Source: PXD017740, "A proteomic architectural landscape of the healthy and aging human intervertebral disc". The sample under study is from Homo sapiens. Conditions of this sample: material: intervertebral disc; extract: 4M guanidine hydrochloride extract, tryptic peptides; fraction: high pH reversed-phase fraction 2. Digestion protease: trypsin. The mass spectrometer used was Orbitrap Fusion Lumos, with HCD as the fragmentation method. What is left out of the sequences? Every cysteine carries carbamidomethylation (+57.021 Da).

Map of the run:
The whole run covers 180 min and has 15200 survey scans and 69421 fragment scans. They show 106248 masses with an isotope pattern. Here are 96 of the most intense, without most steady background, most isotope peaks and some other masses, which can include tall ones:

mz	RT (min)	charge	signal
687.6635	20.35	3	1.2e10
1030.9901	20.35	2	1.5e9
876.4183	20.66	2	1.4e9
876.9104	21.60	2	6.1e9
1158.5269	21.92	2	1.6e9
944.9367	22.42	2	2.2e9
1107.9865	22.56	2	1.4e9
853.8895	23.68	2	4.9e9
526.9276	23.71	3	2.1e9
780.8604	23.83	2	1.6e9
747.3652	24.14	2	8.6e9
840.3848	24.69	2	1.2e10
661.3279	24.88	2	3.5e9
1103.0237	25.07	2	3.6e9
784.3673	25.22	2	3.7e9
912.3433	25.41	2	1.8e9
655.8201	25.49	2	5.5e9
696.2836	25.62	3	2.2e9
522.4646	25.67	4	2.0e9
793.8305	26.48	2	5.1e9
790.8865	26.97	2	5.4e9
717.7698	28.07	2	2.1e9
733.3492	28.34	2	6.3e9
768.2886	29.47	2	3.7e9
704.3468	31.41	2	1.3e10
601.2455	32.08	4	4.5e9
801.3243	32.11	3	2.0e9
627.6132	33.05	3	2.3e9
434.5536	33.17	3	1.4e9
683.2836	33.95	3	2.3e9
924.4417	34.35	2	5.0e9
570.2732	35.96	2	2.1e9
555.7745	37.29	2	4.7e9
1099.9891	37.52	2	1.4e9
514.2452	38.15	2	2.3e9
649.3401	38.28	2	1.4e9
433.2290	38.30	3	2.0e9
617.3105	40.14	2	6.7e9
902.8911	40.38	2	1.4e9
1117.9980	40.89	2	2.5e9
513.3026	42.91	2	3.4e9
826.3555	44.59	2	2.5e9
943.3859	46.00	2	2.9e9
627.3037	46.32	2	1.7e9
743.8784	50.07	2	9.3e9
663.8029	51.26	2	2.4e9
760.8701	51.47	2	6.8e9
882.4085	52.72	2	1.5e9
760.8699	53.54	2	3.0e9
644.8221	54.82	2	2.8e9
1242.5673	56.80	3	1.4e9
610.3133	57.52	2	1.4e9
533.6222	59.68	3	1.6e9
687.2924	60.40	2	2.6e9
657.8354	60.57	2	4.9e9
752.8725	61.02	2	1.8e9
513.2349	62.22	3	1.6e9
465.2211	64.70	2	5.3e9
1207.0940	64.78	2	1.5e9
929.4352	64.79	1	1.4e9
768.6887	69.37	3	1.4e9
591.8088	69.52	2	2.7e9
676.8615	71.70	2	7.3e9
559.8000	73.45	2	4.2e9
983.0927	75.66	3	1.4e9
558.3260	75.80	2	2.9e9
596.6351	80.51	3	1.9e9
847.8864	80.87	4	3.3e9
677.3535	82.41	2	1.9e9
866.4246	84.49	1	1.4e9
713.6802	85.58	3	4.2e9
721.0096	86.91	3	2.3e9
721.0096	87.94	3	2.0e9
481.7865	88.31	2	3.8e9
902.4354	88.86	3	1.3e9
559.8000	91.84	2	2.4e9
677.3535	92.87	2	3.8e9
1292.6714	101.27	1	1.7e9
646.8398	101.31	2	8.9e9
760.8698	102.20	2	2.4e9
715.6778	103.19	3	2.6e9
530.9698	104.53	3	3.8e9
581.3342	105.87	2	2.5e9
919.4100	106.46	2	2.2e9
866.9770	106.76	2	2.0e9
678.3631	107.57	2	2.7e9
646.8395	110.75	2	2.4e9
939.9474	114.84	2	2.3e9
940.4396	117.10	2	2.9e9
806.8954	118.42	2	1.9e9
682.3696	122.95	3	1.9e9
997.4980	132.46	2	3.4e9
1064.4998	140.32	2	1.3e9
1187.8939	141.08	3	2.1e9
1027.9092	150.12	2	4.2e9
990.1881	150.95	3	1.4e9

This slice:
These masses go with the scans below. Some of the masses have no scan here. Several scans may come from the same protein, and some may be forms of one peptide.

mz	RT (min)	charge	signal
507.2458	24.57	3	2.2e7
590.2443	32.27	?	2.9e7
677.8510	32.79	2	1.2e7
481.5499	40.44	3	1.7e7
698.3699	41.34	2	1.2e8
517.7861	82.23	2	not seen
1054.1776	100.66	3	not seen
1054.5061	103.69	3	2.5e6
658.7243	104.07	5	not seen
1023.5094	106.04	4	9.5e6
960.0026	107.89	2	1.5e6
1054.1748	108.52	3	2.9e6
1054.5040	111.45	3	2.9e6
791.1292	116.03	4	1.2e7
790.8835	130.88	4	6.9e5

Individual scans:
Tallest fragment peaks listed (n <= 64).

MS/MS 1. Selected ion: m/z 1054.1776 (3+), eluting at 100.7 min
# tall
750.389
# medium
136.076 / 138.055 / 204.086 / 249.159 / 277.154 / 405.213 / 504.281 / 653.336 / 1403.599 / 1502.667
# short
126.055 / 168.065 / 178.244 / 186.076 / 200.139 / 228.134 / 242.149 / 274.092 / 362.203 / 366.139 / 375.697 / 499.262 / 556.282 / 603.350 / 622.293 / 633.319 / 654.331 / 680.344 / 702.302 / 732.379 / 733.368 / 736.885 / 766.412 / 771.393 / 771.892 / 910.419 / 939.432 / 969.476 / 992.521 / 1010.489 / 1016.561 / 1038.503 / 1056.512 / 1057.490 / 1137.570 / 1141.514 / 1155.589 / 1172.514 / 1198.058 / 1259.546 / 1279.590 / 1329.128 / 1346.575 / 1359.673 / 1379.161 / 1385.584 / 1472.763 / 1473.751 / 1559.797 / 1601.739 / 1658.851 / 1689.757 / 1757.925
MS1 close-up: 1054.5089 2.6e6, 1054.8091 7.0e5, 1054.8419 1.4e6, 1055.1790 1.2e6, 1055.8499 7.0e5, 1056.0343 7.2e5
Ions assigned:
750.389 → y7
405.213 → b3
1403.599 → y13
249.159 → a2
504.281 → b4
653.336 → y6
277.154 → b2
136.076 → immonium Y
1502.667 → y14
910.419 → y8
1057.490 → y9
603.350 → b5
1346.575 → y12
1259.546 → y11
1172.514 → y10
1359.673 → b11
771.892 → b13-H2O++ iso1
732.379 → y7-H2O
771.393 → b13-H2O++
362.203 → y3
1141.514 → y21++
1279.590 → y23++
228.134 → internal QV
733.368 → y7-NH3
499.262 → y4
680.344 → b11++
1016.561 → b8
1329.128 → y24++
702.302 → y13++
375.697 → y7++
556.282 → y5
1472.763 → b12
766.412 → b6
736.885 → b12++
1658.851 → b14
242.149 → internal IQ
1757.925 → b15
1601.739 → y15
1198.058 → y22++
1559.797 → b13
200.139 → internal QV-CO
1385.584 → y13-H2O
Interpretation: YIQVVYLHN(deam)NNISVVGSSDFCPPGHNTK
P(correct): 45%
Also possible: YIQVVYLHNNN(deam)ISVVGSSDFCPPGHNTK (prob. 30%); YIQVVYLHNN(deam)NISVVGSSDFCPPGHNTK (prob. 20%)
The doubt is over which residue is modified.
Source protein: Decorin (DCN, P07585)

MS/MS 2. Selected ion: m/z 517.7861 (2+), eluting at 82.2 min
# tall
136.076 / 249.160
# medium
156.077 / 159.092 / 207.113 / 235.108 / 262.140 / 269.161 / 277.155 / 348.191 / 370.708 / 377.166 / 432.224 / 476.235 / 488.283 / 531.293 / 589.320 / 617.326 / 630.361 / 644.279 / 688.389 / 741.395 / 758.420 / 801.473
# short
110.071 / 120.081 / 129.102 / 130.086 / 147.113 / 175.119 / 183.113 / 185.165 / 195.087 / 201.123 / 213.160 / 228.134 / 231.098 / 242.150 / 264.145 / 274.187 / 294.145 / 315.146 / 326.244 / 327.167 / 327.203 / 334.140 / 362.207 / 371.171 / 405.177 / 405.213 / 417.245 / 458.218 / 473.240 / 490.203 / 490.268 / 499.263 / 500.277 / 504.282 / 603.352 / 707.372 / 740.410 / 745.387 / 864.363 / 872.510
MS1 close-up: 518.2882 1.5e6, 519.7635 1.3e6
Ions assigned:
136.076 → immonium Y
249.160 → a2
156.077 → y1
741.395 → y6-NH3
432.224 → y3
758.420 → y6
531.293 → y4
630.361 → y5
269.161 → y2
277.155 → b2
405.213 → b3
110.071 → immonium H
490.268 → internal QVVY
603.352 → b5
362.207 → internal VVY
327.203 → internal QVV
504.282 → b4
Interpretation: YIQVVYLH
P(correct): 99%
Also possible: none
Source protein: Decorin (DCN, P07585)

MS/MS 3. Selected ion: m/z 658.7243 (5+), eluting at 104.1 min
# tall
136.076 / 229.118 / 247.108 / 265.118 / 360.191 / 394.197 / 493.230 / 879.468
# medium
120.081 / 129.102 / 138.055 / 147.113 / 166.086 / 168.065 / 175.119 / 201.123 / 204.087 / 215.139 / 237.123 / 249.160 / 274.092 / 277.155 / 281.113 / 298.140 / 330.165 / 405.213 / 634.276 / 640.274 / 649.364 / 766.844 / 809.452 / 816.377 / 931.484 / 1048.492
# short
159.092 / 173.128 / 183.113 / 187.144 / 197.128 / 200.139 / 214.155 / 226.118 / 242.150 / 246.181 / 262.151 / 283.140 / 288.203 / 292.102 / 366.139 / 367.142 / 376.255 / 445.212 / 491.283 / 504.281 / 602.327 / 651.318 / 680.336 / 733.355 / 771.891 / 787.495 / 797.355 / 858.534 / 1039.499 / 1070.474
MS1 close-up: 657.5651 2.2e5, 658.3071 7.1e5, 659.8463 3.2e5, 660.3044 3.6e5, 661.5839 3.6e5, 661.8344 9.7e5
Ions assigned:
136.076 → immonium Y
879.468 → y8
120.081 → immonium F
766.844 → y14++
249.160 → a2
1048.492 → b28+++
147.113 → y1
405.213 → b3
129.102 → y1-H2O
816.377 → y15++
277.155 → b2
376.255 → y3
1039.499 → y9
491.283 → y4
504.281 → b4
680.336 → b11++
Interpretation: YIQVVYLHN(deam)NNISVVGSSDFCPPGHN(deam)TKK
P(correct): 30%
Also possible: YIQVVYLHNNN(deam)ISVVGSSDFCPPGHN(deam)TKK (prob. 30%); YIQVVYLHNN(deam)NISVVGSSDFCPPGHN(deam)TKK (prob. 25%); something unlisted (prob. 15%)
The doubt is over which residue is modified.
Source protein: Decorin (DCN, P07585)

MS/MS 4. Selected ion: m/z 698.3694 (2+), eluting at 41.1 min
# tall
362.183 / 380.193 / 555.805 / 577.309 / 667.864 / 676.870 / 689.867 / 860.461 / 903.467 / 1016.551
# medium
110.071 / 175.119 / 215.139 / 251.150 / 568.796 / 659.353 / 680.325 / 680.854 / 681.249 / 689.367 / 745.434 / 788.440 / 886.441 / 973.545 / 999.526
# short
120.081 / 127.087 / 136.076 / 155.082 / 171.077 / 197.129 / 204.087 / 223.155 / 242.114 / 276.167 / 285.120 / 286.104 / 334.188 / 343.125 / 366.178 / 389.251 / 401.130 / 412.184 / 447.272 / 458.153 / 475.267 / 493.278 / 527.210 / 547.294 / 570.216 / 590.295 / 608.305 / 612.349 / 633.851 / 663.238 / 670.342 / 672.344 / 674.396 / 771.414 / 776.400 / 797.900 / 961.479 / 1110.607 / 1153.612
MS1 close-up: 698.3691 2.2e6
Ions assigned:
380.193 → b3
577.309 → y9++
903.467 → y7
689.867 → precursor-H2O++ iso1
1016.551 → y8
362.183 → b3-H2O
689.367 → precursor-H2O++
110.071 → immonium H
568.796 → y9-NH3++
251.150 → internal LH
788.440 → y6
886.441 → y7-NH3
999.526 → y8-NH3
175.119 → y1
215.139 → a2
493.278 → b4
223.155 → internal LH-CO
276.167 → y2
389.251 → y3
590.295 → b5-H2O
475.267 → b4-H2O
608.305 → b5
674.396 → y5
771.414 → y6-NH3
366.178 → internal HLD
633.851 → y10++
1153.612 → y9
Interpretation: ELHLDNNK(carb)LTR
P(correct): 80%
Also possible: something unlisted (prob. 20%)
Source protein: Decorin (DCN, P07585), if the peptide is right

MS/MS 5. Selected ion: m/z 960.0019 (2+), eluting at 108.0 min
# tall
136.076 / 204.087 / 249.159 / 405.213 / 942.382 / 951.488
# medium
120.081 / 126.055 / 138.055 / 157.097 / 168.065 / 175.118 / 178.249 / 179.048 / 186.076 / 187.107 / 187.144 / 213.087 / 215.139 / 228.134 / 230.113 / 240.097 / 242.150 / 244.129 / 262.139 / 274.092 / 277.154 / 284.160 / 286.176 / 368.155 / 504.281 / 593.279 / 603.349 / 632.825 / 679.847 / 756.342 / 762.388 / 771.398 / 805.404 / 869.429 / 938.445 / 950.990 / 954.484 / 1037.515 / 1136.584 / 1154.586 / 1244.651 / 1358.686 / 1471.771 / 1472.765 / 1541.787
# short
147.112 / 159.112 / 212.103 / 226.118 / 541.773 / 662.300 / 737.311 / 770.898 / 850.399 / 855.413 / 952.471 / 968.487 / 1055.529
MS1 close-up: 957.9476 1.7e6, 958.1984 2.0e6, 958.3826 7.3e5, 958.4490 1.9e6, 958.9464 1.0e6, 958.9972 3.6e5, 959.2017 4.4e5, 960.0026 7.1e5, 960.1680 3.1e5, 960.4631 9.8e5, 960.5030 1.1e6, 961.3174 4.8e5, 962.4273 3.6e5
Compared with scan 2, the neutral mass is about 884.43 Da heavier. Shared peaks include that scan's b2, b3, b4 and b5.
Ions assigned:
405.213 → b3
249.159 → a2
136.076 → immonium Y
951.488 → precursor-NH3++
504.281 → b4
679.847 → b11++
950.990 → precursor-H2O++
1358.686 → b11
277.154 → b2
603.349 → b5
244.129 → y3-H2O
1472.765 → b12 iso1
1471.771 → b12
262.139 → y3
1541.787 → b13-NH3
1244.651 → b10
771.398 → y8-H2O
286.176 → internal SVV
770.898 → b13-H2O++
Interpretation: YIQVVYLHNNNISVVGS
P(correct): 99%
Also possible: none
Source protein: Decorin (DCN, P07585)

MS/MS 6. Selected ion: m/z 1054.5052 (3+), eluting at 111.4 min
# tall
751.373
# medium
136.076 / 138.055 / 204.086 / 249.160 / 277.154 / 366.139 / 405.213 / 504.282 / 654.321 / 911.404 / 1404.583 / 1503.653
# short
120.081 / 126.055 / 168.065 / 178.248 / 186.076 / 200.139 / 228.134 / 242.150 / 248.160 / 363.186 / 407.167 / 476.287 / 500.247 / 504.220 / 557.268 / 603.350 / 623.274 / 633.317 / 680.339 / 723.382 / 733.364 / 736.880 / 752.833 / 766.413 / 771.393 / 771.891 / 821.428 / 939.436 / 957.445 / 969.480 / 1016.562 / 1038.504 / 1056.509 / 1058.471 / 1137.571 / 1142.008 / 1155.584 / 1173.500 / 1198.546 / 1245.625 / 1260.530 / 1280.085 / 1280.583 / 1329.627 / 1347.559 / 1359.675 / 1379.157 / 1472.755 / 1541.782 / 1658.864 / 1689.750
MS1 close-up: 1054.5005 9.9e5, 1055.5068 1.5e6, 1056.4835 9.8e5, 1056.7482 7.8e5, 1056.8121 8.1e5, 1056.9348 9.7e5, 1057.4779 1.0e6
Against scan 5, the neutral mass is about 1242.50 Da heavier. Recurring here: that scan's b2, b3, b4 and b5.
Ions assigned:
751.373 → y7
405.213 → b3
249.160 → a2
1404.583 → y13
654.321 → y6
504.282 → b4
1503.653 → y14
136.076 → immonium Y
911.404 → y8
277.154 → b2
1058.471 → y9
504.220 → internal PPGHN(deam)
1260.530 → y11
603.350 → b5
1173.500 → y10
248.160 → y2
771.891 → b13-H2O++ iso1
733.364 → y7-H2O
1347.559 → y12
1280.583 → y23++ iso1
771.393 → b13-H2O++
680.339 → b11++
1359.675 → b11
1472.755 → b12
1142.008 → y21++
1329.627 → y24++
736.880 → b12++
1689.750 → y16
228.134 → internal QV
500.247 → y4
766.413 → b6
1280.085 → y23++
1016.562 → b8
242.150 → internal IQ
363.186 → y3
1658.864 → b14
557.268 → y5
120.081 → immonium F
1541.782 → b13-H2O
1245.625 → b10
476.287 → a4
1379.157 → y25++
407.167 → internal PGHN(deam)
1198.546 → y22++
200.139 → internal QV-CO
Interpretation: YIQVVYLHN(deam)NNISVVGSSDFCPPGHN(deam)TK
P(correct): 60%
Also possible: YIQVVYLHNN(deam)NISVVGSSDFCPPGHN(deam)TK (prob. 35%)
The doubt is over which residue is modified.
Source protein: Decorin (DCN, P07585)

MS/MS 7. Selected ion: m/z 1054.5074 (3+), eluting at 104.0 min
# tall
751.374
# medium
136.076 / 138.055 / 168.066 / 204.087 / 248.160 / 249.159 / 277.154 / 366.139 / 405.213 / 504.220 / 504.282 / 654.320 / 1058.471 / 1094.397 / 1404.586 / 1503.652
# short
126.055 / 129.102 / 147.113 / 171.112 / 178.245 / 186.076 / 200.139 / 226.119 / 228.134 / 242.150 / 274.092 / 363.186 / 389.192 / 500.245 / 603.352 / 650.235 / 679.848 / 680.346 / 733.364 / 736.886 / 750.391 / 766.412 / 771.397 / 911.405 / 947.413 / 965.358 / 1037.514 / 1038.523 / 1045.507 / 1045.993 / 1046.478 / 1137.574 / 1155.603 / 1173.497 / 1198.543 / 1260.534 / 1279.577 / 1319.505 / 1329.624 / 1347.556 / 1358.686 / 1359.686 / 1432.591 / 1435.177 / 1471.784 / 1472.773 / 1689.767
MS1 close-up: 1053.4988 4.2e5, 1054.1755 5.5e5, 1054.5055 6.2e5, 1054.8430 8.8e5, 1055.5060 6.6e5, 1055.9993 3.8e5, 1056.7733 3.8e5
Ions assigned:
751.374 → y7
405.213 → b3
1404.586 → y13
249.159 → a2
504.282 → b4
504.220 → internal PPGHN(deam)
136.076 → immonium Y
1503.652 → y14
1058.471 → y9
277.154 → b2
654.320 → y6
248.160 → y2
911.405 → y8
1260.534 → y11
603.352 → b5
680.346 → b11++ iso1
1173.497 → y10
1347.556 → y12
771.397 → b13-NH3++
1359.686 → b11 iso1
363.186 → y3
733.364 → y7-H2O
228.134 → internal QV
129.102 → y1-H2O
500.245 → y4
200.139 → internal QV-CO
766.412 → b6
679.848 → b11++
1689.767 → y16
242.150 → internal IQ
1358.686 → b11
147.113 → y1
389.192 → internal PPGH
Interpretation: YIQVVYLHNNNISVVGSSDFCPPGHN(deam)TK selected as M+1
P(correct): 65%
Also possible: YIQVVYLHN(deam)NNISVVGSSDFCPPGHN(deam)TK (prob. 10%); YIQVVYLHNNN(deam)ISVVGSSDFCPPGHN(deam)TK (prob. 5%); something unlisted (prob. 20%)
Source protein: Decorin (DCN, P07585)

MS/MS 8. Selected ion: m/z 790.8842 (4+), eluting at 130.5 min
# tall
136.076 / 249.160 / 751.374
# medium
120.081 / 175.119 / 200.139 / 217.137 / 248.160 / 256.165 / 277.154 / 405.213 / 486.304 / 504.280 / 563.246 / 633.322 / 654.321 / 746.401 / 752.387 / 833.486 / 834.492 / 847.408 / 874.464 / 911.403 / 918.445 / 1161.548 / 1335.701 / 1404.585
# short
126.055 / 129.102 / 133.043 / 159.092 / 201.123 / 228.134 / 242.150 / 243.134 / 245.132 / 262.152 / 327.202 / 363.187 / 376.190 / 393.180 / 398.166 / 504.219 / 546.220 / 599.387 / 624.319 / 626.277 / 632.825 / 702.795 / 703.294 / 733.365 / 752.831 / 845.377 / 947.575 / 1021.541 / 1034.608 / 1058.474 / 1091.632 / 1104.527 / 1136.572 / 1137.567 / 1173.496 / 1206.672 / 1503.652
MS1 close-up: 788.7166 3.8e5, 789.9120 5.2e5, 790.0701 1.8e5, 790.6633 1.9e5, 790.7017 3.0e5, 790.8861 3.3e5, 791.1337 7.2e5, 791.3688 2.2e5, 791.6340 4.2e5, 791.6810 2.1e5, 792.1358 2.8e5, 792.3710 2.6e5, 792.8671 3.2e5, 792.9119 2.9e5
Relative to scan 5, the neutral mass is about 1241.52 Da heavier. The peaks in common include that scan's b2, b3 and b4. Shifted by that mass: that scan's y3 to 1503.652 (y14 here).
Ions assigned:
751.374 → y7
249.160 → a2
136.076 → immonium Y
120.081 → immonium F
405.213 → b3
277.154 → b2
1404.585 → y13
504.280 → b4
911.403 → y8
248.160 → y2
200.139 → internal QV-CO
256.165 → internal VVG
654.321 → y6
327.202 → internal QVV
1058.474 → y9
504.219 → internal PPGHN(deam)
228.134 → internal QV
129.102 → y1-H2O
242.150 → internal IQ
845.377 → y16++
363.187 → y3
1503.652 → y14
1173.496 → y10
376.190 → y7++
733.365 → y7-H2O
201.123 → internal IS
703.294 → y13++ iso1
702.795 → y13++
133.043 → immonium C(cam)
Interpretation: YIQVVYLHNNNISVVGSSDFCPPGHN(deam)TK
P(correct): 90%
Also possible: none
Source protein: Decorin (DCN, P07585)

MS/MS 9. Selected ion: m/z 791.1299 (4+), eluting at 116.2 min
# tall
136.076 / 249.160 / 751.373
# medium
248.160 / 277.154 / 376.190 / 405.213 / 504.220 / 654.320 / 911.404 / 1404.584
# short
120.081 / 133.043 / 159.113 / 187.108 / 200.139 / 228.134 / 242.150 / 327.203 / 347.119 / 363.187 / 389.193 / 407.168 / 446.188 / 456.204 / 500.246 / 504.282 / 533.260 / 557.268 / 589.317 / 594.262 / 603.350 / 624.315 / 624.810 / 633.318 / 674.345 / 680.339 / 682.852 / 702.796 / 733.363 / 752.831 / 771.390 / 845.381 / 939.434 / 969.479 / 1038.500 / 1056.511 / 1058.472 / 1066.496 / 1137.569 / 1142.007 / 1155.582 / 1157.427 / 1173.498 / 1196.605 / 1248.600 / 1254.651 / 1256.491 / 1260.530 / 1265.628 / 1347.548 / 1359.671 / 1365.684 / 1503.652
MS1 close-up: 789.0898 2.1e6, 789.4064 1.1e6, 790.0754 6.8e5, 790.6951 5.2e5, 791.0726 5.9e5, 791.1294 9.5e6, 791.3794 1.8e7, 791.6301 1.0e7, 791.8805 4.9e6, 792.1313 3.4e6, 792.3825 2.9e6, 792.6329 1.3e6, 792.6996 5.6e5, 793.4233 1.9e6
Ions assigned:
751.373 → y7
249.160 → a2
136.076 → immonium Y
405.213 → b3
248.160 → y2
504.220 → internal PPGHN(deam)
1404.584 → y13
277.154 → b2
654.320 → y6
911.404 → y8
376.190 → y7++
363.187 → y3
702.796 → y13++
1058.472 → y9
120.081 → immonium F
228.134 → internal QV
504.282 → b4
1260.530 → y11
200.139 → internal QV-CO
1503.652 → y14
845.381 → y16++
733.363 → y7-H2O
1173.498 → y10
242.150 → internal IQ
133.043 → immonium C(cam)
389.193 → internal PPGH
603.350 → b5
771.390 → b13-H2O++
347.119 → internal GSSD
327.203 → internal QVV
187.108 → internal SV
456.204 → y8++
1142.007 → y21++
680.339 → b11++
159.113 → internal SV-CO
500.246 → y4
407.168 → internal PGHN(deam)
557.268 → y5
1359.671 → b11
Interpretation: YIQVVYLHN(deam)NNISVVGSSDFCPPGHN(deam)TK
P(correct): 40%
Also possible: YIQVVYLHNNN(deam)ISVVGSSDFCPPGHN(deam)TK (prob. 30%); YIQVVYLHNN(deam)NISVVGSSDFCPPGHN(deam)TK (prob. 25%)
The doubt is over which residue is modified.
Source protein: Decorin (DCN, P07585)

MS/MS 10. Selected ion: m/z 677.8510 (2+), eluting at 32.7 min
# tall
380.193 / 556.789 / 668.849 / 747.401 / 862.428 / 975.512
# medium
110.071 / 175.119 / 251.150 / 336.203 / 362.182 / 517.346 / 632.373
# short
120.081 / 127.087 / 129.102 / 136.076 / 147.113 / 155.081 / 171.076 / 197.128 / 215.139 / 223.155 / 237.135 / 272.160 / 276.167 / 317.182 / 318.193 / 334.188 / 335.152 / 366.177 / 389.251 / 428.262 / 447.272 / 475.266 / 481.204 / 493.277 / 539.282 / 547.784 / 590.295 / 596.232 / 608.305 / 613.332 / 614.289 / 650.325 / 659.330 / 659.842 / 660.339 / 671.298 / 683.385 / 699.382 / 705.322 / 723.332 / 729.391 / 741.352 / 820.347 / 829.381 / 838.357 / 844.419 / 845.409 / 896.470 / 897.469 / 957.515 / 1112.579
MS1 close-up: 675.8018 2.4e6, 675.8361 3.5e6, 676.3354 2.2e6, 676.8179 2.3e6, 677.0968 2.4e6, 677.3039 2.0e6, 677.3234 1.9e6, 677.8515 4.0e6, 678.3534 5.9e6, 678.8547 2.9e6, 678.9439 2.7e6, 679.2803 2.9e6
Ions assigned:
556.789 → y9++
862.428 → y7
668.849 → precursor-H2O++
380.193 → b3
975.512 → y8
747.401 → y6
632.373 → y5
517.346 → y4
362.182 → b3-H2O
110.071 → immonium H
175.119 → y1
251.150 → internal LH
215.139 → a2
613.332 → y10++
608.305 → b5
493.277 → b4
590.295 → b5-H2O
723.332 → b6
223.155 → internal LH-CO
547.784 → y9-H2O++
1112.579 → y9
366.177 → internal HLD
705.322 → b6-H2O
475.266 → b4-H2O
481.204 → internal HLDN(deam)
838.357 → b7
844.419 → y7-H2O
729.391 → y6-H2O
820.347 → b7-H2O
276.167 → y2
389.251 → y3
Interpretation: ELHLDN(deam)N(deam)KLTR
P(correct): 99%
Also possible: none
Source protein: Decorin (DCN, P07585)

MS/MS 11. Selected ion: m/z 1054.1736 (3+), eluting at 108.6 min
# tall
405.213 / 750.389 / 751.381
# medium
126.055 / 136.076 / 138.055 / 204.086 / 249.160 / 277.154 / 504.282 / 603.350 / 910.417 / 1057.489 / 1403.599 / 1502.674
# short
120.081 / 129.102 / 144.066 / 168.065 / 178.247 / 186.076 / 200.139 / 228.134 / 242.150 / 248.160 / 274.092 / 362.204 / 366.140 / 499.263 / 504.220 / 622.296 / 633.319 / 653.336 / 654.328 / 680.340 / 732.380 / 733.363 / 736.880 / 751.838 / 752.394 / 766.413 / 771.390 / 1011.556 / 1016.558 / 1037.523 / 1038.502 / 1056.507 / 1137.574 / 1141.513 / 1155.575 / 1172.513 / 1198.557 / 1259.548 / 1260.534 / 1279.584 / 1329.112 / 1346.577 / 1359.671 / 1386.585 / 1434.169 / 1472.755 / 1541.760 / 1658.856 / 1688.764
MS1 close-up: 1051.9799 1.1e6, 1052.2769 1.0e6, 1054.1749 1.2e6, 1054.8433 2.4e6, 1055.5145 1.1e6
Same neutral mass as scan 8, at another charge, but 22 min earlier. A modification may sit on another residue here, which would move the fragments between the two sites. Recurring here: scan 8's b2, b3, b4 and y2.
Ions assigned:
750.389 → y7
405.213 → b3
249.160 → a2
1403.599 → y13
504.282 → b4
136.076 → immonium Y
277.154 → b2
910.417 → y8
1502.674 → y14
1057.489 → y9
603.350 → b5
653.336 → y6
680.340 → b11++
1259.548 → y11
1141.513 → y21++
1172.513 → y10
1359.671 → b11
1346.577 → y12
1658.856 → b14
362.204 → y3
1472.755 → b12
771.390 → b13-H2O++
228.134 → internal QV
248.160 → y2
733.363 → y7-NH3
1541.760 → b13-H2O
1434.169 → y26-NH3++
242.150 → internal IQ
120.081 → immonium F
766.413 → b6
1329.112 → y24++
736.880 → b12++
1688.764 → y16
1279.584 → y23++
499.263 → y4
751.838 → y14++
1386.585 → y13-NH3
200.139 → internal QV-CO
129.102 → y1-H2O
1016.558 → b8
732.380 → y7-H2O
Interpretation: YIQVVYLHN(deam)NNISVVGSSDFCPPGHNTK
P(correct): 50%
Also possible: YIQVVYLHNNN(deam)ISVVGSSDFCPPGHNTK (prob. 30%); YIQVVYLHNN(deam)NISVVGSSDFCPPGHNTK (prob. 20%)
The doubt is over which residue is modified.
Source protein: Decorin (DCN, P07585)

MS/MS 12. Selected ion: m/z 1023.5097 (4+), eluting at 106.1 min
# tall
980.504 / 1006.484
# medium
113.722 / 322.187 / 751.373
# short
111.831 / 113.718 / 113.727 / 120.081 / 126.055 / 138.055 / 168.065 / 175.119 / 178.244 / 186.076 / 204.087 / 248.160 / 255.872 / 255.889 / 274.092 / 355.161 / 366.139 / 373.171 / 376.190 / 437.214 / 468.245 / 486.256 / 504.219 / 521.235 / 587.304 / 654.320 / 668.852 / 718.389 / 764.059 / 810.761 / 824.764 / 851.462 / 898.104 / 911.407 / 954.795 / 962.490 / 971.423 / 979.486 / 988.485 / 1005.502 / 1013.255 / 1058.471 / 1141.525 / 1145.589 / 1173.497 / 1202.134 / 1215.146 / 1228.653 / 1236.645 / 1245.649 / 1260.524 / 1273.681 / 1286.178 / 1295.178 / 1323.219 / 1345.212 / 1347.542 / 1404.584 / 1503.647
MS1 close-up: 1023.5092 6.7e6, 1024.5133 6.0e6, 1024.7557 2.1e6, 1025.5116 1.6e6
Ions assigned:
1236.645 → b22-H2O++
1145.589 → b20++
1295.178 → b23++
1286.178 → b23-H2O++
1202.134 → b21++
668.852 → b12++
1245.649 → b22++
718.389 → b13++
248.160 → y2
764.059 → b20+++
120.081 → immonium F
Interpretation: VPGGLAEHK(carb)YIQVVYLHNNNISVVGSSDFCPPGHNTK
P(correct): 25%
Also possible: (carb)-VPGGLAEHKYIQVVYLHNNNISVVGSSDFCPPGHNTK (prob. 5%); something unlisted (prob. 70%)
The doubt is over which residue is modified.
Source protein: Decorin (DCN, P07585), if the peptide is right

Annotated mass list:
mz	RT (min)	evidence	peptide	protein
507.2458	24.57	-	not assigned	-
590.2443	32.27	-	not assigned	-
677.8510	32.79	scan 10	ELHLDN(deam)N(deam)KLTR	DCN
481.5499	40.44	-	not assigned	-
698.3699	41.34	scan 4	ELHLDNNK(carb)LTR (uncertain)	DCN, if the peptide is right
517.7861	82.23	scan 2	YIQVVYLH	DCN
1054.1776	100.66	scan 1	YIQVVYLHN(deam)NNISVVGSSDFCPPGHNTK (site uncertain)	DCN
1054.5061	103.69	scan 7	YIQVVYLHNNNISVVGSSDFCPPGHN(deam)TK selected as M+1 (modification uncertain)	DCN
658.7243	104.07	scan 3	YIQVVYLHN(deam)NNISVVGSSDFCPPGHN(deam)TKK (site uncertain)	DCN
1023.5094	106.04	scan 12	VPGGLAEHK(carb)YIQVVYLHNNNISVVGSSDFCPPGHNTK (only a guess)	DCN, if the peptide is right
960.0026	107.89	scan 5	YIQVVYLHNNNISVVGS	DCN
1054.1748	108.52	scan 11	YIQVVYLHN(deam)NNISVVGSSDFCPPGHNTK (site uncertain)	DCN
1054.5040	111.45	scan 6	YIQVVYLHN(deam)NNISVVGSSDFCPPGHN(deam)TK (site uncertain)	DCN
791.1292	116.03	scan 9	YIQVVYLHN(deam)NNISVVGSSDFCPPGHN(deam)TK (site uncertain)	DCN
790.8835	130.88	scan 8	YIQVVYLHNNNISVVGSSDFCPPGHN(deam)TK	DCN

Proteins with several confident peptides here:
- Scans 1, 2, 3, 5, 6, 7, 8, 9, 10 and 11: 5 peptides of Decorin (DCN, P07585). These scans cover residues 273-283 and 293-321 of its 359 residues. Scans 4 and 12 may belong here too.